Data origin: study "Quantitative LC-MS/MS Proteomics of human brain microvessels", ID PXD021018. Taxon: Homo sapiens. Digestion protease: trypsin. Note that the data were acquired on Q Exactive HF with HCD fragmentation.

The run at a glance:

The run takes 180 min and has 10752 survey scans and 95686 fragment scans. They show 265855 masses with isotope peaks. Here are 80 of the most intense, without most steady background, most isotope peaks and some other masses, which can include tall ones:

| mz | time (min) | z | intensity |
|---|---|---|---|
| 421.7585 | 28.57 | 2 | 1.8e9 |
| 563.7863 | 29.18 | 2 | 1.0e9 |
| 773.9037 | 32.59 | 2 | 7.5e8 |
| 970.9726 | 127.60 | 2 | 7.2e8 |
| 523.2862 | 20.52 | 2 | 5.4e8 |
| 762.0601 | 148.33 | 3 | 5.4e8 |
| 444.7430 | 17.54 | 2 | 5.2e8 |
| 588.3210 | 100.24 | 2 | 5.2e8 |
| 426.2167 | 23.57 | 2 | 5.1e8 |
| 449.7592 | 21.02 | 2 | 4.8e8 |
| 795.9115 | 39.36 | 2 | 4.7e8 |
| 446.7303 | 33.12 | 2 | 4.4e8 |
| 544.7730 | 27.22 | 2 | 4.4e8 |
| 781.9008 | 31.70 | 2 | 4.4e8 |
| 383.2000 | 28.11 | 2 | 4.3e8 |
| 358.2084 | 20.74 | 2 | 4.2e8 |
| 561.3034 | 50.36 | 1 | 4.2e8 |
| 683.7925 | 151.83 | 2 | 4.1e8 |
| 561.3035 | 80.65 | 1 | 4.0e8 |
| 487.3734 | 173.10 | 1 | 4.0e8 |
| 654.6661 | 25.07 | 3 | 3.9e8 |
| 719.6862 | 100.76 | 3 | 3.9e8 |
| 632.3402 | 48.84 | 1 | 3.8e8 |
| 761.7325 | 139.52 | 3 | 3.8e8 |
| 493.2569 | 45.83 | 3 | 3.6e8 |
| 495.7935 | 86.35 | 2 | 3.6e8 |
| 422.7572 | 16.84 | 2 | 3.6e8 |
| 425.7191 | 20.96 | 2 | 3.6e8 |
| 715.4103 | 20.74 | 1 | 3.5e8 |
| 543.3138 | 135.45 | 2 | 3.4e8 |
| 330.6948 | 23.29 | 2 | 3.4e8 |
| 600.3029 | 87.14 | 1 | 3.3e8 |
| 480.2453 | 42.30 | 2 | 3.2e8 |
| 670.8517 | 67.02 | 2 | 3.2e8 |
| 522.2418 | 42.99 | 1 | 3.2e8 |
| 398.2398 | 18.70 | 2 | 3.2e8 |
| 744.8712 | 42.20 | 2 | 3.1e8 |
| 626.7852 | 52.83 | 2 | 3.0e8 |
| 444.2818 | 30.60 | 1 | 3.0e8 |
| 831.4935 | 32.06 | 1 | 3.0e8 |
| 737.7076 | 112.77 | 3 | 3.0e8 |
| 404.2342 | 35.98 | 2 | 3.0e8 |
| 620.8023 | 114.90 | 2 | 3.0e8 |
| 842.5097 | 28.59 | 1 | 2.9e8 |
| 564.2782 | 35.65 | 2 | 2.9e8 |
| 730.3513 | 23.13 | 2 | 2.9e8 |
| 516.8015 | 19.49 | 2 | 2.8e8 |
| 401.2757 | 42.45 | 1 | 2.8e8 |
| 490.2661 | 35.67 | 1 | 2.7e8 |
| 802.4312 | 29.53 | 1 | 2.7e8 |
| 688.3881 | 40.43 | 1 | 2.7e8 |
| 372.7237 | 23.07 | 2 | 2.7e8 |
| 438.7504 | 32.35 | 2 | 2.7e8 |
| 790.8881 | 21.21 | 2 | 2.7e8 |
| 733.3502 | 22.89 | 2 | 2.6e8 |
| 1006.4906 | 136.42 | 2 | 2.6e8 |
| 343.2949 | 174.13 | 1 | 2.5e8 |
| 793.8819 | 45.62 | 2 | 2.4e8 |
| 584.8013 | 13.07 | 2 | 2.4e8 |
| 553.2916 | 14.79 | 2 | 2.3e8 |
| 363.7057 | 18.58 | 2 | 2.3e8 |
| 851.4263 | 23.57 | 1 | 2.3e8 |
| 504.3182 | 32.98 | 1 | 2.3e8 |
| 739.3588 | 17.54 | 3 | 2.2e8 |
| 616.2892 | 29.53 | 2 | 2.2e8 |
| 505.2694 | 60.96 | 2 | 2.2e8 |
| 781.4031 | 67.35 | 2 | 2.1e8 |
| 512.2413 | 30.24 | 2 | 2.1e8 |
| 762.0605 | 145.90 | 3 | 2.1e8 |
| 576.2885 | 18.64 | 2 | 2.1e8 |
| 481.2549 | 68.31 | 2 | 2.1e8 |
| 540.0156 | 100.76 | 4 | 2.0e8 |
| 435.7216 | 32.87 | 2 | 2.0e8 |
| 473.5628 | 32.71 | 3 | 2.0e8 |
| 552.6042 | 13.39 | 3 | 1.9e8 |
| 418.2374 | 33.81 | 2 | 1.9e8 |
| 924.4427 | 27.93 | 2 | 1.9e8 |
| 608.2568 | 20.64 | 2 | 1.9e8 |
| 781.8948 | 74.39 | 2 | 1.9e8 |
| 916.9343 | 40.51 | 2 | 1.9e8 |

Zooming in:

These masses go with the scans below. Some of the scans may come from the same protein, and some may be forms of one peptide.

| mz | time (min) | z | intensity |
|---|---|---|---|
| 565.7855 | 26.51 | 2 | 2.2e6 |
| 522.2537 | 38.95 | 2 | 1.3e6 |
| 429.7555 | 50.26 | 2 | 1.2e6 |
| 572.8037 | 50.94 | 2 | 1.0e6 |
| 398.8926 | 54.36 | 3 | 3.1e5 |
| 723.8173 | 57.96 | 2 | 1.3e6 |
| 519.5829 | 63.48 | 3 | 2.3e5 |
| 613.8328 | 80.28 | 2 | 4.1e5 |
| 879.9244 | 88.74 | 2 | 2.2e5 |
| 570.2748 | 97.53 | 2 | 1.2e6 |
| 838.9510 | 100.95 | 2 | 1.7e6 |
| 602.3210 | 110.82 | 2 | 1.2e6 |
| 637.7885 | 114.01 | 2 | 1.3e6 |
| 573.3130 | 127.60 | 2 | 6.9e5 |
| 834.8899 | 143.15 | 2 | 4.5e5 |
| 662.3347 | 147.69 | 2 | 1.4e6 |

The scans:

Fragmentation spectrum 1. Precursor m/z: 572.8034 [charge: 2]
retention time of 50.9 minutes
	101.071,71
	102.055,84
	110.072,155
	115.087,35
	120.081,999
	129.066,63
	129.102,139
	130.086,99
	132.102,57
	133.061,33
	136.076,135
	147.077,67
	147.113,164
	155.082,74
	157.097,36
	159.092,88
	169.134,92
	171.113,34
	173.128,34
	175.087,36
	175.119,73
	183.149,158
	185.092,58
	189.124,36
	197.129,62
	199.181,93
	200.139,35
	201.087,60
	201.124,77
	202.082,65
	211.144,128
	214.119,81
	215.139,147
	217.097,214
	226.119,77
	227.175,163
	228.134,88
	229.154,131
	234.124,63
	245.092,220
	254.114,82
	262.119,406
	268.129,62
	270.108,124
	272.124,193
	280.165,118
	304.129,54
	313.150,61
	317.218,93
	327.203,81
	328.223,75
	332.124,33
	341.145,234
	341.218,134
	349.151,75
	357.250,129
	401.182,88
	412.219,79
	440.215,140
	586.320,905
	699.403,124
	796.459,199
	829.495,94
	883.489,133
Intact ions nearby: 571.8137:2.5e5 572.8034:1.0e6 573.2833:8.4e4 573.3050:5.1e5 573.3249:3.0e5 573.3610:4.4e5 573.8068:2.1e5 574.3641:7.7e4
Likeliest peptide: FNSPLPGDAVK
Certainty: 99%
Ion assignments: immonium F = 120.081, y1-18 = 129.102, y1-17 = 130.086, y1 = 147.113, internal-PG = 155.082, internal-SP-28 = 157.097, internal-AV = 171.113, internal-PL-28 = 183.149, internal-SP = 185.092, internal-NS = 202.082, internal-PL = 211.144, y2-17 = 229.154, a2 = 234.124, b2-17 = 245.092, b2 = 262.119, internal-PGD = 270.108, y3 = 317.218, b3-17 = 332.124, internal-PGDA = 341.145, b3 = 349.151, internal-NSPL = 412.219, internal-PGDAV = 440.215, y6 = 586.320, y7 = 699.403, y8 = 796.459, y9 = 883.489

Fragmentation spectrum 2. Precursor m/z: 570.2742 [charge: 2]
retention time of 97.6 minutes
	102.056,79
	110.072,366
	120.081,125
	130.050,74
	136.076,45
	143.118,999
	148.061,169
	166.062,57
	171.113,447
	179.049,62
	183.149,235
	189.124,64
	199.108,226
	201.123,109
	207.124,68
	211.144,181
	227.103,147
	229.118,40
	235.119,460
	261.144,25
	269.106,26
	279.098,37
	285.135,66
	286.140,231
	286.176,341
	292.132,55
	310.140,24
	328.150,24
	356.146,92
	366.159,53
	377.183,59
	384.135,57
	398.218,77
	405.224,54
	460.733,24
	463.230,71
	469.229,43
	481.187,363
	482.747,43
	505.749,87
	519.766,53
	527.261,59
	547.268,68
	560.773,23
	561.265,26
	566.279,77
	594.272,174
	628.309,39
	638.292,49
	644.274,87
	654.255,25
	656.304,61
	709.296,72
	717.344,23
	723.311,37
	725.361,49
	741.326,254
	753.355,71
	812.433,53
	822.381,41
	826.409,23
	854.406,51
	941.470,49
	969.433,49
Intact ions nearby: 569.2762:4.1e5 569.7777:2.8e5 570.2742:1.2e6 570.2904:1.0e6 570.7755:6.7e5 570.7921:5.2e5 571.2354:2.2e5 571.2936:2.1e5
Likeliest peptide: AVDIPHMDIE
Certainty: 99%
Ion assignments: immonium E = 102.056, immonium H = 110.072, y1-18 = 130.050, a2 = 143.118, y1 = 148.061, b2 = 171.113, y2 = 261.144, b3 = 286.140, internal-PHM = 366.159, internal-HMD = 384.135, internal-DIPH = 463.230, internal-PHMD = 481.187, p-18^2 = 561.265, internal-PHMDI = 594.272, y5 = 644.274, y6-18 = 723.311, y6 = 741.326, y7 = 854.406, y8 = 969.433

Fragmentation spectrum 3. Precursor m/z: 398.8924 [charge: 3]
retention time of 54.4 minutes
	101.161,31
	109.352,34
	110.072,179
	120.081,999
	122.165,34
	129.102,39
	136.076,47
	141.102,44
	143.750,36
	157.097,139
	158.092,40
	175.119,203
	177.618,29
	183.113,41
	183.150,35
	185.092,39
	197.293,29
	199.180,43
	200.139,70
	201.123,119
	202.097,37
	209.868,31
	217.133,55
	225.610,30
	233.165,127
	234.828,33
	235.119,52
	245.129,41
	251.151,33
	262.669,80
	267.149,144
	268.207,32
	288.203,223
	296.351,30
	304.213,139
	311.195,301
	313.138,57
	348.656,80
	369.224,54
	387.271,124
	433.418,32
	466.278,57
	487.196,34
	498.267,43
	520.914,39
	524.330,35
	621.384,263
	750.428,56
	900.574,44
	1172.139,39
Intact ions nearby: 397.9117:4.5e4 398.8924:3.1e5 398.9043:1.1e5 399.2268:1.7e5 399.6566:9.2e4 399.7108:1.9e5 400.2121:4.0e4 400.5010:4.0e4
Likeliest peptide: SPFLEPHLVR
Certainty: 98%
Ion assignments: immonium H = 110.072, immonium F = 120.081, a2 = 157.097, y1-17 = 158.092, y1 = 175.119, b2 = 185.092, internal-PF-28 = 217.133, internal-PH = 235.119, internal-PF = 245.129, internal-HL = 251.151, y4^2 = 262.669, y5^2 = 311.195, y3 = 387.271, y4 = 524.330, y5 = 621.384, y6 = 750.428

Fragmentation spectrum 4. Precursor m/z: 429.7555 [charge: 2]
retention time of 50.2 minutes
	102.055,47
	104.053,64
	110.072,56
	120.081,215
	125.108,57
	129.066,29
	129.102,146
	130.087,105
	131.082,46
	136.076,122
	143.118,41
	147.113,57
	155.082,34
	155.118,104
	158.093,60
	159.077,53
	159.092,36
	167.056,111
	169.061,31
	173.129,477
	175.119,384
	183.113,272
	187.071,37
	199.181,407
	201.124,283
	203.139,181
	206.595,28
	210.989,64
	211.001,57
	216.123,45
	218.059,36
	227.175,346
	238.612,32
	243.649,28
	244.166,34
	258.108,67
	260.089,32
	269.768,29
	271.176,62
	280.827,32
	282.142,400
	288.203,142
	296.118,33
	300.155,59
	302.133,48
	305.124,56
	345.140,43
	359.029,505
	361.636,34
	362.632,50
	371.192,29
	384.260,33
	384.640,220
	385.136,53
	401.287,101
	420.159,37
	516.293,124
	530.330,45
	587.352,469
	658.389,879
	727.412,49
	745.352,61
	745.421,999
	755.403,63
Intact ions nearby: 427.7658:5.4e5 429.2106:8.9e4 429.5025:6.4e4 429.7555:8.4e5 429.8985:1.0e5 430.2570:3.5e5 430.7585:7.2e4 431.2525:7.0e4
Likeliest peptide: LSAGELLR
Certainty: 99%
Ion assignments: immonium E = 102.055, internal-AG = 129.066, internal-SA-28 = 131.082, y1-17 = 158.093, internal-SA = 159.077, internal-GE-18 = 169.061, a2 = 173.129, y1 = 175.119, b2-18 = 183.113, internal-GE = 187.071, internal-LL-28 = 199.181, b2 = 201.124, internal-LL = 227.175, a3 = 244.166, internal-AGE = 258.108, y2-17 = 271.176, y2 = 288.203, internal-GEL = 300.155, internal-SAGE = 345.140, internal-AGEL = 371.192, y3-17 = 384.260, y3 = 401.287, y4 = 530.330, y5 = 587.352, y6 = 658.389, y7-18 = 727.412, y7 = 745.421

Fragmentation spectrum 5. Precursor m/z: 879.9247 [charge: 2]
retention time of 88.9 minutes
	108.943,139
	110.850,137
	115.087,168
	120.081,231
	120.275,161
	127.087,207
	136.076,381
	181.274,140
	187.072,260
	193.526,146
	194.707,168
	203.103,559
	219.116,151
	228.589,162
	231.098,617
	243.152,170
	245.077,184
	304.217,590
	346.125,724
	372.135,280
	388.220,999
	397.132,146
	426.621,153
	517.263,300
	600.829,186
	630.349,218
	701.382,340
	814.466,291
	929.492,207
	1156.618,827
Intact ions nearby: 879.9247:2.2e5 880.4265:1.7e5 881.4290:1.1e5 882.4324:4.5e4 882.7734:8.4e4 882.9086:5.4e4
Likeliest peptide: TEDAGEGGLDLAIEGPSK
Certainty: 99%
Ion assignments: internal-DA = 187.072, a2 = 203.103, b2 = 231.098, internal-ED = 245.077, b3 = 346.125, y4 = 388.220, y5 = 517.263, y6 = 630.349, y7 = 701.382, y8 = 814.466, y9 = 929.492, y12 = 1156.618

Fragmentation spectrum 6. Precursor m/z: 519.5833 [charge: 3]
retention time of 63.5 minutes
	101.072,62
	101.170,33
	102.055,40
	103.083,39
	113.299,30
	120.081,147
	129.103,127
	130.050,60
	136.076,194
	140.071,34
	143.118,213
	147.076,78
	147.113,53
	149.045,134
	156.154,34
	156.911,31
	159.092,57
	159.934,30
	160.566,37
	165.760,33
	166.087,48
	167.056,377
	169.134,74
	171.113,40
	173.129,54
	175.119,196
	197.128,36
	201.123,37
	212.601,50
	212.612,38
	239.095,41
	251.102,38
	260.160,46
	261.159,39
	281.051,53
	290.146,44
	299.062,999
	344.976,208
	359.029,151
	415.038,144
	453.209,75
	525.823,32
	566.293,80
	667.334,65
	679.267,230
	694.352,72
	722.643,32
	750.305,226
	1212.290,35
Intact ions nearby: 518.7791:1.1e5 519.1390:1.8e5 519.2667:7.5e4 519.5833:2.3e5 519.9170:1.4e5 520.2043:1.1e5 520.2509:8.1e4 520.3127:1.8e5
Likeliest peptide: ERYDDAIQLYDR
Certainty: 99%
Ion assignments: immonium Q = 101.072, a1 = 102.055, immonium Y = 136.076, y1 = 175.119, y2 = 290.146, y3 = 453.209, y4 = 566.293, b5 = 679.267, y5 = 694.352, b6 = 750.305

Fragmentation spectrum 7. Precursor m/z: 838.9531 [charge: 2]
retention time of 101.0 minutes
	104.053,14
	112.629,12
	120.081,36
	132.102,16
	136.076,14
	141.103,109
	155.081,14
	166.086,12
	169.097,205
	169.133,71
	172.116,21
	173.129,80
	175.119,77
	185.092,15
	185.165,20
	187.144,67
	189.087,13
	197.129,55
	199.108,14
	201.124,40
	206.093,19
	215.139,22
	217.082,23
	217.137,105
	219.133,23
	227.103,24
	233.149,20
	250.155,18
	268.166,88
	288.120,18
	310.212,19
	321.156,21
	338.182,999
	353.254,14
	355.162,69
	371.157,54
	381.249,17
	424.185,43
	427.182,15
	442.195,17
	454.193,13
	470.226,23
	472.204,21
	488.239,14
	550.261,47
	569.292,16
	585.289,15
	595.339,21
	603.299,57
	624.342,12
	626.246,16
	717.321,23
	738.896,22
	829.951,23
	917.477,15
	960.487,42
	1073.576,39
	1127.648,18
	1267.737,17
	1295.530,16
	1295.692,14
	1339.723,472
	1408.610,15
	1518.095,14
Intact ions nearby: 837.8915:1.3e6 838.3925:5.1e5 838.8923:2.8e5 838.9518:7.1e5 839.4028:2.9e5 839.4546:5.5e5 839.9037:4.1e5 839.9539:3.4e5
Likeliest peptide: SIGTEVIGTLRPDYR
Certainty: 80%
Alternatives: none of these (20%)
Ion assignments: immonium Y = 136.076, a2 = 173.129, y1 = 175.119, internal-TL-28 = 187.144, internal-TL-18 = 197.129, b2 = 201.124, internal-TL = 215.139, internal-GTE = 288.120, y2-17 = 321.156, y2 = 338.182, b5-18 = 470.226, b5 = 488.239, y4 = 550.261, b6-18 = 569.292, y10^2 = 595.339, y13^2 = 738.896, p-18^2 = 829.951, y8-17 = 960.487, y9-17 = 1073.576, b11 = 1127.648, b13 = 1339.723

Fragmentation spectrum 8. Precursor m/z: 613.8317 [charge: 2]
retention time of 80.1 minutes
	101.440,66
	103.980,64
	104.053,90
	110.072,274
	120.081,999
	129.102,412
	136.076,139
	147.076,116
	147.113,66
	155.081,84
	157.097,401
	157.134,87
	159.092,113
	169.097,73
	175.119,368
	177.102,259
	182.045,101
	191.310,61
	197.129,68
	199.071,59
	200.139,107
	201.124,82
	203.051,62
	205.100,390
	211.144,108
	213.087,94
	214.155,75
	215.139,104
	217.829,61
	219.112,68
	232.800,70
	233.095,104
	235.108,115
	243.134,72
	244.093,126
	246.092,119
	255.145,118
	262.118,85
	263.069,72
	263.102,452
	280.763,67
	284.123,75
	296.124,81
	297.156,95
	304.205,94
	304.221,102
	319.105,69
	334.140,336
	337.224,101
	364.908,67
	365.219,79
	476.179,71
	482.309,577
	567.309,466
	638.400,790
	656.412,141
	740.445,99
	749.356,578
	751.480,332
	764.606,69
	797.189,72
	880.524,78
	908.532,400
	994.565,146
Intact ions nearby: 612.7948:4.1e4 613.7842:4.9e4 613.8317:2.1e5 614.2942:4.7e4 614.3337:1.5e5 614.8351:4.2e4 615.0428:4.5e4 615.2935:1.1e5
Likeliest peptide: TMNEIGVPLPR
Certainty: 99%
Ion assignments: immonium M = 104.053, y1 = 175.119, a2 = 205.100, b2 = 233.095, y2-17 = 255.145, b4 = 476.179, y4 = 482.309, y6 = 638.400, y7 = 751.480, y8 = 880.524, y9 = 994.565

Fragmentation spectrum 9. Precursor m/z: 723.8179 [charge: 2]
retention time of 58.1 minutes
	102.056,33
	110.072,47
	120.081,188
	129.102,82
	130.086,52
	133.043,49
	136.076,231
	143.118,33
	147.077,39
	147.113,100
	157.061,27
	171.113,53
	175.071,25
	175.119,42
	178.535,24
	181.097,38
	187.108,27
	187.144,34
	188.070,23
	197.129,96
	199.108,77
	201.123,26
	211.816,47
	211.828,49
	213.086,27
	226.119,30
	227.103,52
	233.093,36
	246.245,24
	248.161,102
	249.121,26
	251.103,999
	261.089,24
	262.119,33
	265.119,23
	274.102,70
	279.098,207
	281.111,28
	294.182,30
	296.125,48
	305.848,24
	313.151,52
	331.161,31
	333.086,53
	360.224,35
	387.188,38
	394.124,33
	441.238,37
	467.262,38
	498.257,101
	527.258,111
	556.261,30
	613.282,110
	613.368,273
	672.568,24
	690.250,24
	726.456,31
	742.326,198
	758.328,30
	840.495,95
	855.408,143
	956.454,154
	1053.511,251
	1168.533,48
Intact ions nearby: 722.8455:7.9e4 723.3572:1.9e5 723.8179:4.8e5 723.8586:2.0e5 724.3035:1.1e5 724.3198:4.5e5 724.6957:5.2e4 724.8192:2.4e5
Likeliest peptide: DYDPTIEDSYTK
Certainty: 99%
Ion assignments: immonium E = 102.056, y1-18 = 129.102, y1-17 = 130.086, immonium Y = 136.076, y1 = 147.113, internal-PT-28 = 171.113, internal-PT-18 = 181.097, internal-PT = 199.108, internal-DP = 213.086, y2 = 248.161, a2 = 251.103, b2-18 = 261.089, internal-YT = 265.119, b2 = 279.098, b3 = 394.124, internal-PTIE = 441.238, y4 = 498.257, y9^2 = 527.258, internal-PTIED = 556.261, y5 = 613.282, y6 = 742.326, y7 = 855.408, y8 = 956.454, y9 = 1053.511, y10 = 1168.533

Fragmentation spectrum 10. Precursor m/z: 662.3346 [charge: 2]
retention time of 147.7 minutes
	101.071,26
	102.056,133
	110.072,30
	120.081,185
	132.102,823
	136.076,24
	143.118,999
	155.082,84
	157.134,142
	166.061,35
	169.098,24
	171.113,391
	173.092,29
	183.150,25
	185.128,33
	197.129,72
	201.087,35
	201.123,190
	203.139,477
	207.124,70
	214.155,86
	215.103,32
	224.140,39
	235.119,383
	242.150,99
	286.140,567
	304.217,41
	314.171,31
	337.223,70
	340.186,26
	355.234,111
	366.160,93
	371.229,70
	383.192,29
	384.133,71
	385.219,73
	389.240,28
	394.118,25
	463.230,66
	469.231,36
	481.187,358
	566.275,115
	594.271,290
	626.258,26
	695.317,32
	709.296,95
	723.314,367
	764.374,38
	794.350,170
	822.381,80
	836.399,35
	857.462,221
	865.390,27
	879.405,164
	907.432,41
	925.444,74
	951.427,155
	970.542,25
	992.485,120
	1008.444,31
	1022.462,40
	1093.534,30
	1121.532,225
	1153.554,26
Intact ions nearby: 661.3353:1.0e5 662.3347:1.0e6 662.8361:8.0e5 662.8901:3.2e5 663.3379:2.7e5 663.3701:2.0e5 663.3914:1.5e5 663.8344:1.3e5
Relative to scan 2, this peptide measures about 184.12 Da heavier. Recurring here: that scan's b2 and b3. Shifted by that mass: that scan's y6 to 925.444 (y8 here), y8 to 1153.554 (y10 here).
Likeliest peptide: AVDIPHMDIEAL
Certainty: 99%
Ion assignments: immonium E = 102.056, immonium H = 110.072, y1 = 132.102, a2 = 143.118, b2 = 171.113, internal-EA-28 = 173.092, y2-18 = 185.128, internal-EA = 201.087, y2 = 203.139, internal-PH-28 = 207.124, internal-VD = 215.103, internal-PH = 235.119, b3 = 286.140, y3-18 = 314.171, internal-PHM = 366.160, internal-HMD = 384.133, y8^2 = 463.230, internal-PHMD = 481.187, internal-PHMDI = 594.271, internal-PHMDIE = 723.314, b7 = 764.374, b8 = 879.405, y8-18 = 907.432, y8 = 925.444, b9 = 992.485, a10 = 1093.534, b10 = 1121.532, y10 = 1153.554

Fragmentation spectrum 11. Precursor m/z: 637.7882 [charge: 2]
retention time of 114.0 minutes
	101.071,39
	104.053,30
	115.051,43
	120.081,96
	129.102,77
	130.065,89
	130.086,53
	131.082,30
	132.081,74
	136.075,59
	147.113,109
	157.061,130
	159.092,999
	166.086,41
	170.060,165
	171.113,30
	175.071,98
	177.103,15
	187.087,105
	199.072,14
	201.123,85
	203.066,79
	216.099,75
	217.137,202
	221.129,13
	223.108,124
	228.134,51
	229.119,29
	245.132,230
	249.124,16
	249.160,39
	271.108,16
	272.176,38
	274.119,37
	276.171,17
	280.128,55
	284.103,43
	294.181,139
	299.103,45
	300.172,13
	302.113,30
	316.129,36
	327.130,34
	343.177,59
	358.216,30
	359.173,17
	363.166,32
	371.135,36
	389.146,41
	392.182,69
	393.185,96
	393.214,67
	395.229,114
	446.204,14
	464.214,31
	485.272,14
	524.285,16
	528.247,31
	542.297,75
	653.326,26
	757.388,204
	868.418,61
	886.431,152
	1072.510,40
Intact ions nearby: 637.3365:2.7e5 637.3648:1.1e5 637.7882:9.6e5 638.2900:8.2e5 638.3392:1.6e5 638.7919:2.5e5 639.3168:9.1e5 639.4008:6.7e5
Likeliest peptide: SDWESQFTFK
Certainty: 99%
Ion assignments: immonium Q = 101.071, immonium F = 120.081, y1-18 = 129.102, y1-17 = 130.086, y1 = 147.113, immonium W = 159.092, a2 = 175.071, b2 = 203.066, internal-SQ = 216.099, internal-FT-28 = 221.129, internal-FT = 249.124, internal-DW-28 = 274.119, y2-18 = 276.171, y2 = 294.181, internal-DW = 302.113, internal-WE = 316.129, internal-SQF = 363.166, b3-18 = 371.135, b3 = 389.146, y3 = 395.229, internal-SQFT = 464.214, y4-18 = 524.285, y8-17^2 = 528.247, y4 = 542.297, y5-17 = 653.326, y6 = 757.388, y7-18 = 868.418, y7 = 886.431, y8 = 1072.510

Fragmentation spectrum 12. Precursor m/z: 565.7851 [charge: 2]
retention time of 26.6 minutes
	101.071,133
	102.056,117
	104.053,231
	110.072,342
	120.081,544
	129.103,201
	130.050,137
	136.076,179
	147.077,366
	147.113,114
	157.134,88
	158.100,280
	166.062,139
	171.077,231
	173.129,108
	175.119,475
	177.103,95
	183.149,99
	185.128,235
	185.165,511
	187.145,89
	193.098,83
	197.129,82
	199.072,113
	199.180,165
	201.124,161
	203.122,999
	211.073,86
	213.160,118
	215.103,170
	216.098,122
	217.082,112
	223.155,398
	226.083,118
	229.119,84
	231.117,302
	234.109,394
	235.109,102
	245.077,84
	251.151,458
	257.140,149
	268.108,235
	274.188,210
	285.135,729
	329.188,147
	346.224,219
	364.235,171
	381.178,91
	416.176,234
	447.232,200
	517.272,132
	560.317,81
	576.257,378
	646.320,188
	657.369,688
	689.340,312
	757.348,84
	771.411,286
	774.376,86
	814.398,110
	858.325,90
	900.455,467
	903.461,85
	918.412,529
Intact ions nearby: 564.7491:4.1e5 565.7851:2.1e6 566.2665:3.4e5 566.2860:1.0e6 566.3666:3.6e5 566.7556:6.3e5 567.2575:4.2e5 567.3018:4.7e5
Likeliest peptide: MVENPISQGR
Certainty: 99%
Ion assignments: immonium Q = 101.071, immonium E = 102.056, immonium M = 104.053, y1 = 175.119, a2 = 203.122, b2 = 231.117, y6^2 = 329.188, y4 = 447.232, y5 = 560.317, y6 = 657.369, y7 = 771.411, y8 = 900.455

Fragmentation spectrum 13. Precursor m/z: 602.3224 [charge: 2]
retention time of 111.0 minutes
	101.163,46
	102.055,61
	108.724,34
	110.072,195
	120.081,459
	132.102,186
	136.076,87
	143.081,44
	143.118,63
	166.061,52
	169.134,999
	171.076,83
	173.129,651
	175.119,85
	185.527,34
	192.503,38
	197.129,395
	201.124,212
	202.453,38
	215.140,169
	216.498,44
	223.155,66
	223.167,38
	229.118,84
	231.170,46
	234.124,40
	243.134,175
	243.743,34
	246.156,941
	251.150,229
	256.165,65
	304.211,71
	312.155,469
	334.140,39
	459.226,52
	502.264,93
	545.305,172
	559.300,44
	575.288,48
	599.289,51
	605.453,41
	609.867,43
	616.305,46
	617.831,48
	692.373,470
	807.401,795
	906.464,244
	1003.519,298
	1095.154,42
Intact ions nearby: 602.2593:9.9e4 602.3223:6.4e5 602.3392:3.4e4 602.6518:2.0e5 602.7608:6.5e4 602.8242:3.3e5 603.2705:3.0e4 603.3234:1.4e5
Likeliest peptide: SLPVDFAIDAR
Certainty: 99%
Ion assignments: immonium F = 120.081, internal-PV-28 = 169.134, a2 = 173.129, y1 = 175.119, internal-PV = 197.129, b2 = 201.124, internal-ID = 229.118, y2 = 246.156, internal-PVD = 312.155, internal-DFA = 334.140, internal-PVDF = 459.226, y9^2 = 502.264, y5 = 545.305, y6 = 692.373, y7 = 807.401, y8 = 906.464, y9 = 1003.519

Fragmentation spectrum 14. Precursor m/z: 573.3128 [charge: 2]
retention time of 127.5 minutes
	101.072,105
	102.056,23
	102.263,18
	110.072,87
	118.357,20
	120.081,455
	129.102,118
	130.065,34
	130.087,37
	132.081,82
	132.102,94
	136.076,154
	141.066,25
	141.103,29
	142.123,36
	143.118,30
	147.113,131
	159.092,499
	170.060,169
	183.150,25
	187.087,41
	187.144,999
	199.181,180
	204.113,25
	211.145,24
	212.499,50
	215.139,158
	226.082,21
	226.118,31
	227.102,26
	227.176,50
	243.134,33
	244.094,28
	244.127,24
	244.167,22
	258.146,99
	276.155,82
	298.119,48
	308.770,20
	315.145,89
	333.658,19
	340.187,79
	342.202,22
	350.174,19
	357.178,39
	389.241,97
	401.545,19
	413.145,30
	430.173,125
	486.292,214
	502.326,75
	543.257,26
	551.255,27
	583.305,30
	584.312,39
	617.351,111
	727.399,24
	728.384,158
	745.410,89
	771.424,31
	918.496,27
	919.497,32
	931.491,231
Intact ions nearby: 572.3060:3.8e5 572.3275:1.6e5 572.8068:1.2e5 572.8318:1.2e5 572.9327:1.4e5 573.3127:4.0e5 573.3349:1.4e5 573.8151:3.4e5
Likeliest peptide: TLWQDIIEK
Certainty: 99%
Ion assignments: immonium Q = 101.072, immonium E = 102.056, y1-18 = 129.102, y1-17 = 130.087, y1 = 147.113, immonium W = 159.092, a2 = 187.144, internal-II-28 = 199.181, b2 = 215.139, internal-II = 227.176, internal-IE = 243.134, internal-QD = 244.094, y2-18 = 258.146, y2 = 276.155, internal-WQ = 315.145, internal-DII = 342.202, internal-QDI = 357.178, y3 = 389.241, internal-WQD = 430.173, y4 = 502.326, internal-LWQD = 543.257, y5 = 617.351, y6-18 = 727.399, y6-17 = 728.384, y6 = 745.410, y7 = 931.491

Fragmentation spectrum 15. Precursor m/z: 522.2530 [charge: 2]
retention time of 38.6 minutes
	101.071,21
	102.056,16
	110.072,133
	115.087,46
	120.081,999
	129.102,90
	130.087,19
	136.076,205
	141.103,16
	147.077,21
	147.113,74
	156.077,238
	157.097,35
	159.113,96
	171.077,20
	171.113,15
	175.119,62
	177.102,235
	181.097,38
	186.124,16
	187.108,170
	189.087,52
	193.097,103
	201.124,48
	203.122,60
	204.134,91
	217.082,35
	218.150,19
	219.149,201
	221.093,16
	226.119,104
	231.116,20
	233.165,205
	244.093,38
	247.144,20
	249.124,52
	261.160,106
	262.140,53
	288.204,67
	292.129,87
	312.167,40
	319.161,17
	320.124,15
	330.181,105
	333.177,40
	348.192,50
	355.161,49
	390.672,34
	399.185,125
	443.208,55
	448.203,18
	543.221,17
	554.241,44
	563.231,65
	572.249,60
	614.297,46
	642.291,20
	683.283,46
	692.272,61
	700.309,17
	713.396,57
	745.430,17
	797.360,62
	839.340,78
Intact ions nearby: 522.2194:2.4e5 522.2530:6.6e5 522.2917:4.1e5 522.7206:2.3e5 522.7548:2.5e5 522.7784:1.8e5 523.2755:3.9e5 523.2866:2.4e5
Likeliest peptide: FVPQEMGVH
Certainty: 99%
Ion assignments: immonium Q = 101.071, immonium E = 102.056, immonium H = 110.072, immonium F = 120.081, internal-GV-28 = 129.102, y1 = 156.077, internal-GV = 157.097, a2 = 219.149, internal-PQ = 226.119, b2 = 247.144, y3 = 312.167, internal-PQE = 355.161, y7-17^2 = 390.672, y7^2 = 399.185, y4 = 443.208, internal-PQEMG = 543.221, y5-18 = 554.241, y5 = 572.249, internal-PQEMGV = 642.291, y6-17 = 683.283, y6 = 700.309, y7 = 797.360

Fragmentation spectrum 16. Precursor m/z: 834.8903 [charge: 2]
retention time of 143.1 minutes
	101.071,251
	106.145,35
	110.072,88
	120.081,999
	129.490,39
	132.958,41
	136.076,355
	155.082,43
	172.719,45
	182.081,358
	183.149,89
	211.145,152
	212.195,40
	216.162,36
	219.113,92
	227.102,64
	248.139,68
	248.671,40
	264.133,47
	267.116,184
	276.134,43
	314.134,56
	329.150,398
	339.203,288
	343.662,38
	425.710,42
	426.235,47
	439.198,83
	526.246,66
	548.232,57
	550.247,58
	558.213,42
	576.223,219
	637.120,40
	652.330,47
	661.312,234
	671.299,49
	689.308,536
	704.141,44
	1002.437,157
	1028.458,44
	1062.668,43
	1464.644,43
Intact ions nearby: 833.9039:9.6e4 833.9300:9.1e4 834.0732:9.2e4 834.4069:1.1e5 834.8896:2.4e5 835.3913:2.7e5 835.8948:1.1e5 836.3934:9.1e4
Likeliest peptide: YMGSHIPESPLQFY
Certainty: 90%
Ion assignments: immonium Q = 101.071, immonium H = 110.072, immonium F = 120.081, immonium Y = 136.076, y1 = 182.081, internal-IP-28 = 183.149, internal-IP = 211.145, internal-PE = 227.102, internal-QF-28 = 248.139, a2 = 267.116, internal-QF = 276.134, internal-PES = 314.134, y2 = 329.150, internal-PLQ = 339.203, internal-SPLQ = 426.235, y3-18 = 439.198, a5 = 548.232, b10^2 = 550.247, b5-18 = 558.213, b5 = 576.223, internal-PESPLQ = 652.330, a6 = 661.312, b6-18 = 671.299, b6 = 689.308, b9 = 1002.437

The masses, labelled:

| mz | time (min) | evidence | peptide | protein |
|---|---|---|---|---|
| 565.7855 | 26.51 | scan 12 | MVENPISQGR | HEPACAM |
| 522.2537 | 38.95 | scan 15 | FVPQEMGVH | FLNB |
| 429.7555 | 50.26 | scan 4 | LSAGELLR | CMPK1 |
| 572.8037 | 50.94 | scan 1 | FNSPLPGDAVK | FLNB |
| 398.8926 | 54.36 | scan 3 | SPFLEPHLVR | NUP155 |
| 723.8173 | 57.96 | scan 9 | DYDPTIEDSYTK | RRAS (or a close relative) |
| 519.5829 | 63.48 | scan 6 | ERYDDAIQLYDR | EMC2 |
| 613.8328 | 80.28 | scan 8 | TMNEIGVPLPR | NUP155 |
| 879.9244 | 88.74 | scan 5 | TEDAGEGGLDLAIEGPSK | FLNB |
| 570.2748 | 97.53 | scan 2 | AVDIPHMDIE | RPL10A |
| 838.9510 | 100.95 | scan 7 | SIGTEVIGTLRPDYR (uncertain) | HEPACAM, if the peptide is right |
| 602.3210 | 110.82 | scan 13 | SLPVDFAIDAR | FLNB |
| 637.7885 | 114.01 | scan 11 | SDWESQFTFK | PGRMC1 |
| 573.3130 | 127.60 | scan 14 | TLWQDIIEK | NUP155 |
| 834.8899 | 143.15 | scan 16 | YMGSHIPESPLQFY | FLNB |
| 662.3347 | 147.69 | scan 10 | AVDIPHMDIEAL | RPL10A |

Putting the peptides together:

- Scans 1, 5, 13, 15 and 16: 5 peptides of Filamin-B (FLNB, O75369). These scans cover residues 884-894, 1535-1545, 1802-1815, 1846-1863 and 2157-2165 of its 2602 residues.
- Scans 2 and 10: 2 peptides of Large ribosomal subunit protein uL1 (RPL10A, P62906). These scans cover residues 79-90 of its 217 residues.
- Scans 3, 8 and 14: 3 peptides of Nuclear pore complex protein Nup155 (NUP155, O75694). These scans cover residues 1057-1066, 1219-1227 and 1288-1298 of its 1391 residues.